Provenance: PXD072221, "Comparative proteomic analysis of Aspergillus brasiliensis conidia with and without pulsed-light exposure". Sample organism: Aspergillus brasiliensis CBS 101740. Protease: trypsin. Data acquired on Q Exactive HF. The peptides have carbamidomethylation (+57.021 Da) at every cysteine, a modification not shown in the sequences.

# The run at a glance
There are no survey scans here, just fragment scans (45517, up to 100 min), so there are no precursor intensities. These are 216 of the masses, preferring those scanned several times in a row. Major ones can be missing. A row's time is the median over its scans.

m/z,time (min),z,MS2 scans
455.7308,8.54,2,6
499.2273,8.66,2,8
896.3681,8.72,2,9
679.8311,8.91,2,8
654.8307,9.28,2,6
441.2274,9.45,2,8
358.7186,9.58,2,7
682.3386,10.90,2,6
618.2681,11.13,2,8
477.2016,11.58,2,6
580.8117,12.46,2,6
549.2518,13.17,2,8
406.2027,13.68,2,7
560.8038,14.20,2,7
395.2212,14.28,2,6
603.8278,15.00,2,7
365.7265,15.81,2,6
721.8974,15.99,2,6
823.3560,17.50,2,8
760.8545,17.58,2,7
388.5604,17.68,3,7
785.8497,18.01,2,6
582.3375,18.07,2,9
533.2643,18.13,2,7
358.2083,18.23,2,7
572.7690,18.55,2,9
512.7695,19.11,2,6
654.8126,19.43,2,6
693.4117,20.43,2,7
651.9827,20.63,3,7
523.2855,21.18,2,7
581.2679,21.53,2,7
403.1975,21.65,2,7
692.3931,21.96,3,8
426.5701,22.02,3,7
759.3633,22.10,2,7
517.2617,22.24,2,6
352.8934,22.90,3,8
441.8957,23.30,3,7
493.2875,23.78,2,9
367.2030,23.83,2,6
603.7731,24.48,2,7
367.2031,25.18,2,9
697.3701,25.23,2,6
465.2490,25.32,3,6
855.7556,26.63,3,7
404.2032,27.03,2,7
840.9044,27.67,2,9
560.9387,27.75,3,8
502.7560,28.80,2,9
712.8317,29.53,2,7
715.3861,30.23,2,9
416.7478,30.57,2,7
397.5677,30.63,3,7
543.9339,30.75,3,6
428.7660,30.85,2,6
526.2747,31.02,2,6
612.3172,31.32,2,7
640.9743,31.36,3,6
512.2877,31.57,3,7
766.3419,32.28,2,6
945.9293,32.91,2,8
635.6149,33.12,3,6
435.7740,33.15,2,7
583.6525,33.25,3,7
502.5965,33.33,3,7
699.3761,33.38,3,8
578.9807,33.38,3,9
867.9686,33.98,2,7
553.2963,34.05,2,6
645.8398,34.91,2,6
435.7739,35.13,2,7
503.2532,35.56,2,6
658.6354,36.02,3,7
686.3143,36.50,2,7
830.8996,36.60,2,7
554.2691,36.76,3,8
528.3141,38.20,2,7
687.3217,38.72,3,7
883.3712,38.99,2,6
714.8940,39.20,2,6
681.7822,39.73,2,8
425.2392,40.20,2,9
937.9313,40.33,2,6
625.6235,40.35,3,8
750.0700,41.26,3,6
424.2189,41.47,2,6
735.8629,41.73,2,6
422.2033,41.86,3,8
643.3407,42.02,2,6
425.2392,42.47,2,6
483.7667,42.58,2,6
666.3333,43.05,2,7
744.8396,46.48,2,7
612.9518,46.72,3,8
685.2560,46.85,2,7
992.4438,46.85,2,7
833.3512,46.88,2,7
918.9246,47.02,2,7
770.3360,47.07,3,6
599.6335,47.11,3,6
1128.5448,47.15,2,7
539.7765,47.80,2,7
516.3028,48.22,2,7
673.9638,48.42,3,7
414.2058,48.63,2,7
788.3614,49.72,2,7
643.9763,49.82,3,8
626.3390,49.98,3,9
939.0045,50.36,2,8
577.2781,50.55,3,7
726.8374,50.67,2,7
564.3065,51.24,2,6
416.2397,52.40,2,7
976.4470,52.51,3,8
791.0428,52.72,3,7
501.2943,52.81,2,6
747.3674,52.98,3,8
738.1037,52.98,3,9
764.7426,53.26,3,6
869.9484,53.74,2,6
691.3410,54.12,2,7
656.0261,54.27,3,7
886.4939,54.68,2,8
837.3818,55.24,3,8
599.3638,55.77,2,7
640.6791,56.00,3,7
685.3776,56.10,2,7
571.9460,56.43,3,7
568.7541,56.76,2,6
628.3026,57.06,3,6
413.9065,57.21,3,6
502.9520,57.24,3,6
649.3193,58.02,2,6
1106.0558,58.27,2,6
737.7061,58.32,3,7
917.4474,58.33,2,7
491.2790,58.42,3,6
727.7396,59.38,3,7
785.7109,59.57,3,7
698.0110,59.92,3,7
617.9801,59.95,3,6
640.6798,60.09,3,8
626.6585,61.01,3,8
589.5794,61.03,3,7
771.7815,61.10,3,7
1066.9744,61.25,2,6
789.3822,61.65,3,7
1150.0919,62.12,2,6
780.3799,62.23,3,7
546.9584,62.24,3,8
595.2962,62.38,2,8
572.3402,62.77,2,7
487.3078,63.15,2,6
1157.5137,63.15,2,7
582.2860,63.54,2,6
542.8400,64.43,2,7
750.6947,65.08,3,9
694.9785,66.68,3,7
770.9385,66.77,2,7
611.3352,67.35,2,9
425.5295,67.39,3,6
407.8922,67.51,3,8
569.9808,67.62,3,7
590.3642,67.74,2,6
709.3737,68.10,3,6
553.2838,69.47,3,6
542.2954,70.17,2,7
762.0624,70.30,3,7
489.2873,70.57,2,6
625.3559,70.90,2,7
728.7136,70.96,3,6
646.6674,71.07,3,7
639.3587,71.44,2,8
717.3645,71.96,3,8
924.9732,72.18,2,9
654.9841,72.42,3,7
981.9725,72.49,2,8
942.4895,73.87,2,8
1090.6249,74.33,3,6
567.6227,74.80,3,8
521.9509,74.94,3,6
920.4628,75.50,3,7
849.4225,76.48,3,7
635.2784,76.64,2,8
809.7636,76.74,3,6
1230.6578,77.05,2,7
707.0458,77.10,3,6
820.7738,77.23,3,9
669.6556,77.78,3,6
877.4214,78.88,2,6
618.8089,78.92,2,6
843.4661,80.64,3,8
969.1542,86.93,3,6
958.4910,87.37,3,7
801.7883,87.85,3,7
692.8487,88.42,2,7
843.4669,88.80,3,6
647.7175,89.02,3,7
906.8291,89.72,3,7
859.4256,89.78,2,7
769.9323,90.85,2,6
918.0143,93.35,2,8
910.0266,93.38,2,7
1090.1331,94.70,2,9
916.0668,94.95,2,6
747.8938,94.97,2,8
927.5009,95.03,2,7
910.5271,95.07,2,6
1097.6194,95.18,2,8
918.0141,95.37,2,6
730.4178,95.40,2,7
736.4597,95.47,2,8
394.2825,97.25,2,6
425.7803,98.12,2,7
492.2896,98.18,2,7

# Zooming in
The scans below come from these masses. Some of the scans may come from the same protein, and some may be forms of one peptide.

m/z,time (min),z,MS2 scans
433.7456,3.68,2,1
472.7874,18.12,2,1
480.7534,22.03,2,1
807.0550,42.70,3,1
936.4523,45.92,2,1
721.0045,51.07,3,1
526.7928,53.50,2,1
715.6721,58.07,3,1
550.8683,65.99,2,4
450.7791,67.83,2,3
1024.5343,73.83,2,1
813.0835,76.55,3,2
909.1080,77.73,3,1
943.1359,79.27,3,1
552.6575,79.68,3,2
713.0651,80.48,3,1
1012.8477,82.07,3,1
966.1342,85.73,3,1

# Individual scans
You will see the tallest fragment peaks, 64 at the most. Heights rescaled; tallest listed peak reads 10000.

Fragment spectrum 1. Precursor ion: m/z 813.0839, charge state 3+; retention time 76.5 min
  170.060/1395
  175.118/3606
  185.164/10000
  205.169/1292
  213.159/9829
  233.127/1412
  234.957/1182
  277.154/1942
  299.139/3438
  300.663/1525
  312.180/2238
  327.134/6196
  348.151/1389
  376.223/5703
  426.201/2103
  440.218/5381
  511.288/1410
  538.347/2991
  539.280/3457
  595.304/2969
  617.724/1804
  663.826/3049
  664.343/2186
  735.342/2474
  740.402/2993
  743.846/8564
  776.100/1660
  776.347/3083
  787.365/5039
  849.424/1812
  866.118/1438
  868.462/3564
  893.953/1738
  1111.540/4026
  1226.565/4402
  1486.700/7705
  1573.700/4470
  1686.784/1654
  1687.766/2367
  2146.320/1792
Putative peptide: IVYYIVLSPYDNEQSDLLHR - high, 99%
From: PCI domain-containing protein (ASPBRDRAFT_114670, A0A1L9V2S8)
Identified fragments: y1 at 175.118; a2 at 185.164; b2 at 213.159; internal YI at 277.154; internal YY-CO at 299.139; y2 at 312.180; internal YY at 327.134; internal SPY at 348.151; b3 at 376.223; internal VYY at 426.201; internal YYI at 440.218; a4 at 511.288; y4 at 538.347; b4 at 539.280; y12-NH3²⁺ at 735.342; y6 at 740.402; y12²⁺ at 743.846; y13²⁺ at 787.365; y7 at 868.462; y9 at 1111.540; y10 at 1226.565; y12 at 1486.700; y13 at 1573.700; y14 at 1686.784

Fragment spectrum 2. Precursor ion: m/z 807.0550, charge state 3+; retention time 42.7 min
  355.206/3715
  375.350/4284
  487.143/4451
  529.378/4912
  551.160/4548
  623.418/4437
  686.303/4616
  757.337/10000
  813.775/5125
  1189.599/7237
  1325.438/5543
Putative peptide: TRSPDEAPM(+15.99)EVDDDVTDLKLR as its M+1 isotope - low, 60%
From: PCI domain-containing protein (ASPBRDRAFT_114670, A0A1L9V2S8), if the peptide is right
Identified fragments: y4 at 529.378; b6 at 686.303; b7 at 757.337; y10 at 1189.599

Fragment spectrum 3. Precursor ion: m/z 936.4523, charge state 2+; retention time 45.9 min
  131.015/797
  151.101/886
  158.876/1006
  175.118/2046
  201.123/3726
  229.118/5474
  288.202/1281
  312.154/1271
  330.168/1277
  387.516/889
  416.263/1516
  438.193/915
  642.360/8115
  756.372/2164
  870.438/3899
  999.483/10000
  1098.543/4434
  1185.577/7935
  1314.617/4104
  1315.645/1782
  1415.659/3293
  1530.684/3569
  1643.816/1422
Putative peptide: EVLDTESVENNPEQLR - high, 99%
From: PCI domain-containing protein (ASPBRDRAFT_114670, A0A1L9V2S8)
Identified fragments: y1 at 175.118; a2 at 201.123; b2 at 229.118; y2 at 288.202; y3 at 416.263; y5 at 642.360; y7 at 870.438; y8 at 999.483; y9 at 1098.543; y10 at 1185.577; y11 at 1314.617; y12 at 1415.659; y13 at 1530.684; y14 at 1643.816

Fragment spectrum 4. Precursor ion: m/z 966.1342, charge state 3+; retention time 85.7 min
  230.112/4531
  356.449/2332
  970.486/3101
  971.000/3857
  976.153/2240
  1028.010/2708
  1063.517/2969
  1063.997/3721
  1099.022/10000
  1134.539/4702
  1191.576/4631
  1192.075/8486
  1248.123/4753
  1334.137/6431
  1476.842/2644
Putative peptide: TQGDLNAAADILCELQVETFGSMTRR - fairly high, 90%
From: PCI domain-containing protein (ASPBRDRAFT_114670, A0A1L9V2S8)
Identified fragments: b2 at 230.112; y16²⁺ at 970.486; y17²⁺ at 1028.010; y18²⁺ at 1063.517; y19²⁺ at 1099.022; y20²⁺ at 1134.539; y21²⁺ at 1191.576; y21²⁺+i at 1192.075; y22²⁺ at 1248.123; y24²⁺ at 1334.137

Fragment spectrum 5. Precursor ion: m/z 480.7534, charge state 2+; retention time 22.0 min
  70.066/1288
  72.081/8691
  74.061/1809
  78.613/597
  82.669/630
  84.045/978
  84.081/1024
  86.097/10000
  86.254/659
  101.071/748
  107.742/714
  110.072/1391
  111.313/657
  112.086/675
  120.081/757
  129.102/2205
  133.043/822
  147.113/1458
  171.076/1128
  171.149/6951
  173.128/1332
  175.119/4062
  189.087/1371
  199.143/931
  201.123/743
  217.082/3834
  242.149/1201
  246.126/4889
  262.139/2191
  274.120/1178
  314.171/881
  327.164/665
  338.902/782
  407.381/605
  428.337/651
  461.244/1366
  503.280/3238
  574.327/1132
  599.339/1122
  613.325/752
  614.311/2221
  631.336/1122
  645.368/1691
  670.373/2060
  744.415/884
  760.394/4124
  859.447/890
Putative peptide: TDIQGAIDK - high, 99%
From: PCI domain-containing protein (ASPBRDRAFT_114670, A0A1L9V2S8)
Identified fragments: a1 at 74.061; imm. Q-NH3 at 84.045; imm. K-NH3 at 84.081; imm. L/I at 86.097; imm. Q at 101.071; y1-H2O at 129.102; y1 at 147.113; a2 at 189.087; b2 at 217.082; internal GAI at 242.149; y2 at 262.139; y5 at 503.280; y6-H2O at 613.325; y6-NH3 at 614.311; y6 at 631.336; y7 at 744.415; y8 at 859.447
Likely also present: VVDALNATR [z=2] - y1 at 175.119; b2 at 199.143; b3 at 314.171; y4 at 461.244; y5 at 574.327; y6 at 645.368; y7 at 760.394

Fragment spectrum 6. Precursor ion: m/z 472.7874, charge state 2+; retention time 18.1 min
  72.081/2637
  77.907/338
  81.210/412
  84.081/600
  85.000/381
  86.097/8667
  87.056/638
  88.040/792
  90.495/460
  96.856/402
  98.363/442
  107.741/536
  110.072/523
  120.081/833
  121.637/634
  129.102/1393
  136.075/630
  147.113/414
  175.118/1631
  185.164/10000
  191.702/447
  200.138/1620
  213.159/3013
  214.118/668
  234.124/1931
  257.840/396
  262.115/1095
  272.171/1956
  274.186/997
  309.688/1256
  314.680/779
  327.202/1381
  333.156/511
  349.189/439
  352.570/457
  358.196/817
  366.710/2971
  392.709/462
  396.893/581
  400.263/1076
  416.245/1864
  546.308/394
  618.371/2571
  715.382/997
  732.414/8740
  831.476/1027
Putative peptide: LVNFAKPR - high, 99%
From: PCI domain-containing protein (ASPBRDRAFT_114670, A0A1L9V2S8)
Identified fragments: imm. V at 72.081; imm. K-NH3 at 84.081; imm. L/I at 86.097; imm. N at 87.056; imm. F at 120.081; y1 at 175.118; a2 at 185.164; internal AK at 200.138; b2 at 213.159; internal VN at 214.118; y2 at 272.171; y5²⁺ at 309.688; b3 at 327.202; internal NFA at 333.156; y6-NH3²⁺ at 358.196; y6²⁺ at 366.710; y3 at 400.263; y7²⁺ at 416.245; y5 at 618.371; y6-NH3 at 715.382; y6 at 732.414; y7 at 831.476

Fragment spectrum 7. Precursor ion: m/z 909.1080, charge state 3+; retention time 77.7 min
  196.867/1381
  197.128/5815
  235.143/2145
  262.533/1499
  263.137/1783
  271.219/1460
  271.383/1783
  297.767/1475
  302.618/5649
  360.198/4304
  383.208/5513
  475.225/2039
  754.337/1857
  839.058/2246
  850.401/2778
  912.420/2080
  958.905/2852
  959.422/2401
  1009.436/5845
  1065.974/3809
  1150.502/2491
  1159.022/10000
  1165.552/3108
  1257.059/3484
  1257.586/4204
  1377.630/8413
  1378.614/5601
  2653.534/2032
Putative peptide: IVPVWLTGESEHPDDTVFLDDQGR - fairly high, 90%
From: Uncharacterized protein (ASPBRDRAFT_113156, A0A1L9V3G8)
Identified fragments: internal VP at 197.128; y3 at 360.198; internal PVW at 383.208; y4 at 475.225; y7 at 850.401; y17²⁺ at 958.905; y18²⁺ at 1009.436; y19²⁺ at 1065.974; y20-NH3²⁺ at 1150.502; y20²⁺ at 1159.022; y10 at 1165.552; y22²⁺ at 1257.059; y12 at 1377.630

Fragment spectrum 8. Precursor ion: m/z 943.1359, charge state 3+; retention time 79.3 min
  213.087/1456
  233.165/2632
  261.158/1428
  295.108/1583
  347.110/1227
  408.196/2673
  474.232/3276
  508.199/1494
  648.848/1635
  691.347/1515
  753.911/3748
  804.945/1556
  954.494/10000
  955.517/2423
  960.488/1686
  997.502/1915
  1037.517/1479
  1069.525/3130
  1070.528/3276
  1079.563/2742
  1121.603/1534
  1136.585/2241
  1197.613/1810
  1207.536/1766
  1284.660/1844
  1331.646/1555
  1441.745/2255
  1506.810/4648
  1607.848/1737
Putative peptide: LFM(+15.99)FDYDGTLTPIVKDPQAAIPSDR as its M+1 isotope - fairly high, 90%
From: Uncharacterized protein (ASPBRDRAFT_113156, A0A1L9V3G8)
Identified fragments: internal DP at 213.087; a2 at 233.165; b2 at 261.158; internal FM(+15.99) at 295.108; b3 at 408.196; y4 at 474.232; y12²⁺ at 648.848; y14²⁺ at 753.911; y9 at 954.494; y10 at 1069.525; y20-NH3²⁺ at 1070.528; y21²⁺ at 1136.585; y11 at 1197.613; y14 at 1506.810; y15 at 1607.848

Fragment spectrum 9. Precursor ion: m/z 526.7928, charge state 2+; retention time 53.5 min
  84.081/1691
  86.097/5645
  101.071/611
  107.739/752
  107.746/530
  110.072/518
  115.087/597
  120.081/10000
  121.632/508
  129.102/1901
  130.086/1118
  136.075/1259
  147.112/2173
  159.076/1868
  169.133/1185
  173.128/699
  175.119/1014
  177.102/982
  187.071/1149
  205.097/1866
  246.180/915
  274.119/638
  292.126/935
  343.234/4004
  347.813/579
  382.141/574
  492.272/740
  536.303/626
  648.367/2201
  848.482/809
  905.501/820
Putative peptide: FGSLSFAPVK - high, 99%
From: Uncharacterized protein (ASPBRDRAFT_113156, A0A1L9V3G8)
Identified fragments: imm. K-NH3 at 84.081; imm. L/I at 86.097; imm. F at 120.081; y1-H2O at 129.102; y1-NH3 at 130.086; y1 at 147.112; a2 at 177.102; b2 at 205.097; y2 at 246.180; b3-H2O at 274.119; b3 at 292.126; y3 at 343.234; y6 at 648.367; y8 at 848.482; y9 at 905.501

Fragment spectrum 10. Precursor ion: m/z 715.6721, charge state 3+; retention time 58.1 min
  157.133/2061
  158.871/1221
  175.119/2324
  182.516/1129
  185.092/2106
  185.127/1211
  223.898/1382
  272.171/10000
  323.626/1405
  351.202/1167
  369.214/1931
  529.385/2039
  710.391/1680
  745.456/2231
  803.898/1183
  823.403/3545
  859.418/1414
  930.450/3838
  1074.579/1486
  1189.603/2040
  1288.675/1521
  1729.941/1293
Putative peptide: SPDEAPMEVDDDVTDLKLR - fairly high, 90%
From: PCI domain-containing protein (ASPBRDRAFT_114670, A0A1L9V2S8)
Identified fragments: y1 at 175.119; b2 at 185.092; y4 at 529.385; y6 at 745.456; y14²⁺ at 823.403; y9 at 1074.579; y10 at 1189.603; y11 at 1288.675

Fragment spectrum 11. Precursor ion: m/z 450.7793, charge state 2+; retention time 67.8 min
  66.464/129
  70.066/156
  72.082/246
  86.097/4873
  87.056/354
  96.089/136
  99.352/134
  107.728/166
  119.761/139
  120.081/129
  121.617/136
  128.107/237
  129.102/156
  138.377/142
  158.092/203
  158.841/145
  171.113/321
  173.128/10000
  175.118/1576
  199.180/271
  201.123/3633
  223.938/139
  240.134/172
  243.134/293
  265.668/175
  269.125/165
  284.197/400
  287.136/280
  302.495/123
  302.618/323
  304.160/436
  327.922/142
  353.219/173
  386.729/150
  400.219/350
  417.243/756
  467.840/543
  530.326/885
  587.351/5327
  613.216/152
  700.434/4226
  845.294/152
Putative peptide: SLLGLLER - high, 99%
From: PCI domain-containing protein (ASPBRDRAFT_114670, A0A1L9V2S8)
Identified fragments: imm. L/I at 86.097; y1-NH3 at 158.092; internal LG at 171.113; a2 at 173.128; y1 at 175.118; b2 at 201.123; internal LE at 243.134; y4²⁺ at 265.668; internal LLG at 284.197; y2-NH3 at 287.136; y2 at 304.160; b4-H2O at 353.219; y3-NH3 at 400.219; y3 at 417.243; y4 at 530.326; y5 at 587.351; y6 at 700.434

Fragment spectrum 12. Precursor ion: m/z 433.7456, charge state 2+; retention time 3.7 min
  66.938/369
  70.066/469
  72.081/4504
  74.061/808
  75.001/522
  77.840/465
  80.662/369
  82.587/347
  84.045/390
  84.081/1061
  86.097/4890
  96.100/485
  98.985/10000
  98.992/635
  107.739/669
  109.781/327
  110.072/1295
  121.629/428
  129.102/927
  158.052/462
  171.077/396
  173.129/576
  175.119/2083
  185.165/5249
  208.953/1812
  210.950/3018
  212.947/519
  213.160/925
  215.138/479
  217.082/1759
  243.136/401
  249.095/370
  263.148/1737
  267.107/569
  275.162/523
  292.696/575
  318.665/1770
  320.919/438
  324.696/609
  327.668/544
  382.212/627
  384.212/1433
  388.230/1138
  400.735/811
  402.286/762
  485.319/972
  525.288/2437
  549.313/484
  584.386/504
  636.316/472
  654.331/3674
Putative peptide: VIEHNVR - fairly high, 95%
From: PCI domain-containing protein (ASPBRDRAFT_114670, A0A1L9V2S8)
Identified fragments: imm. V at 72.081; imm. E-H2O at 84.045; imm. L/I at 86.097; imm. H at 110.072; y1 at 175.119; a2 at 185.165; b2 at 213.160; internal IE-CO at 215.138; internal IE at 243.136; internal EH-H2O at 249.095; y4²⁺ at 263.148; internal EH at 267.107; y5-H2O²⁺ at 318.665; y5²⁺ at 327.668; y6²⁺ at 384.212; y3 at 388.230; y4 at 525.288; y5-H2O at 636.316; y5 at 654.331

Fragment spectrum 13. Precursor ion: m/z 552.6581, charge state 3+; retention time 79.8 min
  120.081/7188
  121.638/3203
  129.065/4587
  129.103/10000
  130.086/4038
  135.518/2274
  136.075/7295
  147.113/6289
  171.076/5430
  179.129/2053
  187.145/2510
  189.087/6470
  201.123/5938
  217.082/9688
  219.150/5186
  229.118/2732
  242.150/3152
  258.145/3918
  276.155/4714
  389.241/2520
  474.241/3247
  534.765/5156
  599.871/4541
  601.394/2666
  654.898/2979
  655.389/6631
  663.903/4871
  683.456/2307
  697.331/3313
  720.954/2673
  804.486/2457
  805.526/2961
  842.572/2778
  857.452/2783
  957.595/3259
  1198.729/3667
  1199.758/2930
Relative to scan 5, the neutral mass is about 695.46 Da heavier. Shared peaks include scan 5's b2 and y1. Shifted by that mass: that scan's y2 to 957.595 (y8 here), y5 to 1198.729 (y11 here).
Putative peptide: TDIQGAIDKLLVLEK - high, 99%
From: PCI domain-containing protein (ASPBRDRAFT_114670, A0A1L9V2S8)
Identified fragments: internal GA at 129.065; y1-H2O at 129.103; y1-NH3 at 130.086; y1 at 147.113; a2 at 189.087; internal DI-CO at 201.123; b2 at 217.082; internal DI at 229.118; internal IQ at 242.150; y2-H2O at 258.145; y2 at 276.155; y3 at 389.241; y11²⁺ at 599.871; y5 at 601.394; y12-H2O²⁺ at 654.898; y12-NH3²⁺ at 655.389; y12²⁺ at 663.903; y7 at 842.572; y8 at 957.595; y11 at 1198.729

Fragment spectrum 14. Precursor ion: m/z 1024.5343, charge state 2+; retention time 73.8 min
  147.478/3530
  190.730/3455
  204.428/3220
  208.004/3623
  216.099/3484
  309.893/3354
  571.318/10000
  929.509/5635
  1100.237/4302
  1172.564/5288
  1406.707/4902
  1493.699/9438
Putative peptide: LLTNLSSFDQSVATPALDR - low, 60%
From: Uncharacterized protein (ASPBRDRAFT_113156, A0A1L9V3G8), if the peptide is right
Identified fragments: internal TN at 216.099; y5 at 571.318; y9 at 929.509; y13 at 1406.707; y14 at 1493.699

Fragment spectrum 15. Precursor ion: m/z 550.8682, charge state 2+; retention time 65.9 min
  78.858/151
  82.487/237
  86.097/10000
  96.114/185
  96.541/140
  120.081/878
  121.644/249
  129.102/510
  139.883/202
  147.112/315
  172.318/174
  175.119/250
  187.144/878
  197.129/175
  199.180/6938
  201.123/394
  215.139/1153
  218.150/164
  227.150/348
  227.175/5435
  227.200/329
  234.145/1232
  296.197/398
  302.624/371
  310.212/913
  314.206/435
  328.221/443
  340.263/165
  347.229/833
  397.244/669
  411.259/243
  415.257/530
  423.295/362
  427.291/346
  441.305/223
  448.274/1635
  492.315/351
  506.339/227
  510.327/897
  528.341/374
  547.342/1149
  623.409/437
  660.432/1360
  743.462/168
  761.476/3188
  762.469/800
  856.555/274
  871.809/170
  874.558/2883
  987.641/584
Putative peptide: ILITIVTISK - high, 99%
From: PCI domain-containing protein (ASPBRDRAFT_114670, A0A1L9V2S8)
Identified fragments: imm. L/I at 86.097; y1-H2O at 129.102; y1 at 147.112; internal IT-CO at 187.144; internal IT-H2O at 197.129; a2 at 199.180; internal VT at 201.123; internal IT at 215.139; b2 at 227.175; y2 at 234.145; internal TIV-H2O at 296.197; internal LIT-H2O at 310.212; internal TIV at 314.206; internal LIT at 328.221; b3 at 340.263; y3 at 347.229; internal TIVT at 415.257; b4-H2O at 423.295; internal ITIV at 427.291; b4 at 441.305; y4 at 448.274; y5 at 547.342; y6 at 660.432; y7-H2O at 743.462; y7 at 761.476; y8-H2O at 856.555; y8 at 874.558; y9 at 987.641

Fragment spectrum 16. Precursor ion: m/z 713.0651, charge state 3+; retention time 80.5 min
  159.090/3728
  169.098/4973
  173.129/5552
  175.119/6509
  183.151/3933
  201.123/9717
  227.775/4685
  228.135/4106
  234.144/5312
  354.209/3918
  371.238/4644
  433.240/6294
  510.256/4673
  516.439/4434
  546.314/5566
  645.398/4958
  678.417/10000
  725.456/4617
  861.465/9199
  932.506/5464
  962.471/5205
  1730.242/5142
Putative peptide: APPITVVPSLETASEVIAQSK - fairly high, 90%
From: anthranilate synthase (ASPBRDRAFT_40854, A0A1L9UNJ7)
Identified fragments: b2 at 169.098; internal TV-CO at 173.129; internal TV at 201.123; y2 at 234.144; y4 at 433.240; y5 at 546.314; y6 at 645.398; b7 at 678.417; y8 at 861.465; y9 at 932.506

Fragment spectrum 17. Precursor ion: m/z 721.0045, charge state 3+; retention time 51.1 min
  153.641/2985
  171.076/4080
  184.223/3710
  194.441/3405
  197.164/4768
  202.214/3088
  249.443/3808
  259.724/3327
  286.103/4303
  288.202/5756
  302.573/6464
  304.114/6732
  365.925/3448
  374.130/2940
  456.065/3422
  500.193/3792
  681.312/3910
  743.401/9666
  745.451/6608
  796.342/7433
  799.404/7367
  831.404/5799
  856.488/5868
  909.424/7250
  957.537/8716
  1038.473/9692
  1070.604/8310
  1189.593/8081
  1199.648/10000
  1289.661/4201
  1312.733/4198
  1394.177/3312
Against scan 10, this peptide measures about 16.00 Da heavier. Recurring here: scan 10's y6 and y10. Moved by the same mass, divided by the ion's charge: that scan's y14²⁺ to 831.404.
Putative peptide: SPDEAPM(+15.99)EVDDDVTDLKLR - low, 60%
From: PCI domain-containing protein (ASPBRDRAFT_114670, A0A1L9V2S8), if the peptide is right
Identified fragments: y2 at 288.202; b5 at 500.193; y6 at 745.451; y14-CH4SO²⁺ at 799.404; y14²⁺ at 831.404; y10 at 1189.593
Likely also present: STDVEIDYDDIR [z=2] - b3 at 304.114; y5 at 681.312; y6 at 796.342; y7 at 909.424; y8 at 1038.473

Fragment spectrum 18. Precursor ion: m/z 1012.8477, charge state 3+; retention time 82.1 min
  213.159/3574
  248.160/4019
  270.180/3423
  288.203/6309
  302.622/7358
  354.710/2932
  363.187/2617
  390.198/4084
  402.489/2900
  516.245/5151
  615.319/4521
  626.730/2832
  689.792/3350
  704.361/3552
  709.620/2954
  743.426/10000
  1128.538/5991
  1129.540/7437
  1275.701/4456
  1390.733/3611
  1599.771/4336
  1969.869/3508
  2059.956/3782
Putative peptide: VLGFDSNSAGVDAYGAHVAVDVFPIGIDTK as its M+2 isotope - low, 60%
From: Uncharacterized protein (ASPBRDRAFT_113156, A0A1L9V3G8), if the peptide is right
Identified fragments: b2 at 213.159; y2 at 248.160; b3 at 270.180; y3 at 363.187; y7 at 743.426

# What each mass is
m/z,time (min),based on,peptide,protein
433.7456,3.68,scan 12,VIEHNVR,PCI domain-containing protein (A0A1L9V2S8)
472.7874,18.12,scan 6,LVNFAKPR,PCI domain-containing protein (A0A1L9V2S8)
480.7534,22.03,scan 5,TDIQGAIDK,PCI domain-containing protein (A0A1L9V2S8)
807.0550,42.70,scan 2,TRSPDEAPM(+15.99)EVDDDVTDLKLR as its M+1 isotope (uncertain),"PCI domain-containing protein (A0A1L9V2S8), if the peptide is right"
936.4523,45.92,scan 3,EVLDTESVENNPEQLR,PCI domain-containing protein (A0A1L9V2S8)
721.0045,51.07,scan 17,SPDEAPM(+15.99)EVDDDVTDLKLR (uncertain),"PCI domain-containing protein (A0A1L9V2S8), if the peptide is right"
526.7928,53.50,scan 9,FGSLSFAPVK,Uncharacterized protein (A0A1L9V3G8)
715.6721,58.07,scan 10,SPDEAPMEVDDDVTDLKLR,PCI domain-containing protein (A0A1L9V2S8)
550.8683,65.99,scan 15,ILITIVTISK,PCI domain-containing protein (A0A1L9V2S8)
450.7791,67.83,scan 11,SLLGLLER,PCI domain-containing protein (A0A1L9V2S8)
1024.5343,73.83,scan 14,LLTNLSSFDQSVATPALDR (uncertain),"Uncharacterized protein (A0A1L9V3G8), if the peptide is right"
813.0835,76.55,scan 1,IVYYIVLSPYDNEQSDLLHR,PCI domain-containing protein (A0A1L9V2S8)
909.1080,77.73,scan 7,IVPVWLTGESEHPDDTVFLDDQGR,Uncharacterized protein (A0A1L9V3G8)
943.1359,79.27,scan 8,LFM(+15.99)FDYDGTLTPIVKDPQAAIPSDR as its M+1 isotope,Uncharacterized protein (A0A1L9V3G8)
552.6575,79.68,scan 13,TDIQGAIDKLLVLEK,PCI domain-containing protein (A0A1L9V2S8)
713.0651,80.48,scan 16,APPITVVPSLETASEVIAQSK,anthranilate synthase (A0A1L9UNJ7)
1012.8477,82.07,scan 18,VLGFDSNSAGVDAYGAHVAVDVFPIGIDTK as its M+2 isotope (uncertain),"Uncharacterized protein (A0A1L9V3G8), if the peptide is right"
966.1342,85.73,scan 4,TQGDLNAAADILCELQVETFGSMTRR,PCI domain-containing protein (A0A1L9V2S8)

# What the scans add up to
- Scans 1, 3, 4, 5, 6, 10, 11, 12, 13 and 15: 10 peptides of PCI domain-containing protein (ASPBRDRAFT_114670, A0A1L9V2S8). These scans cover residues 29-43, 57-66, 146-171, 231-249, 273-288, 294-313, 381-387, 435-442 and 457-464 of its 488 residues. Scans 2 and 17 may belong here too.
- Scans 7, 8 and 9: 3 peptides of Uncharacterized protein (ASPBRDRAFT_113156, A0A1L9V3G8). These scans cover residues 228-251, 505-514 and 662-686 of its 918 residues. Scans 14 and 18 may belong here too.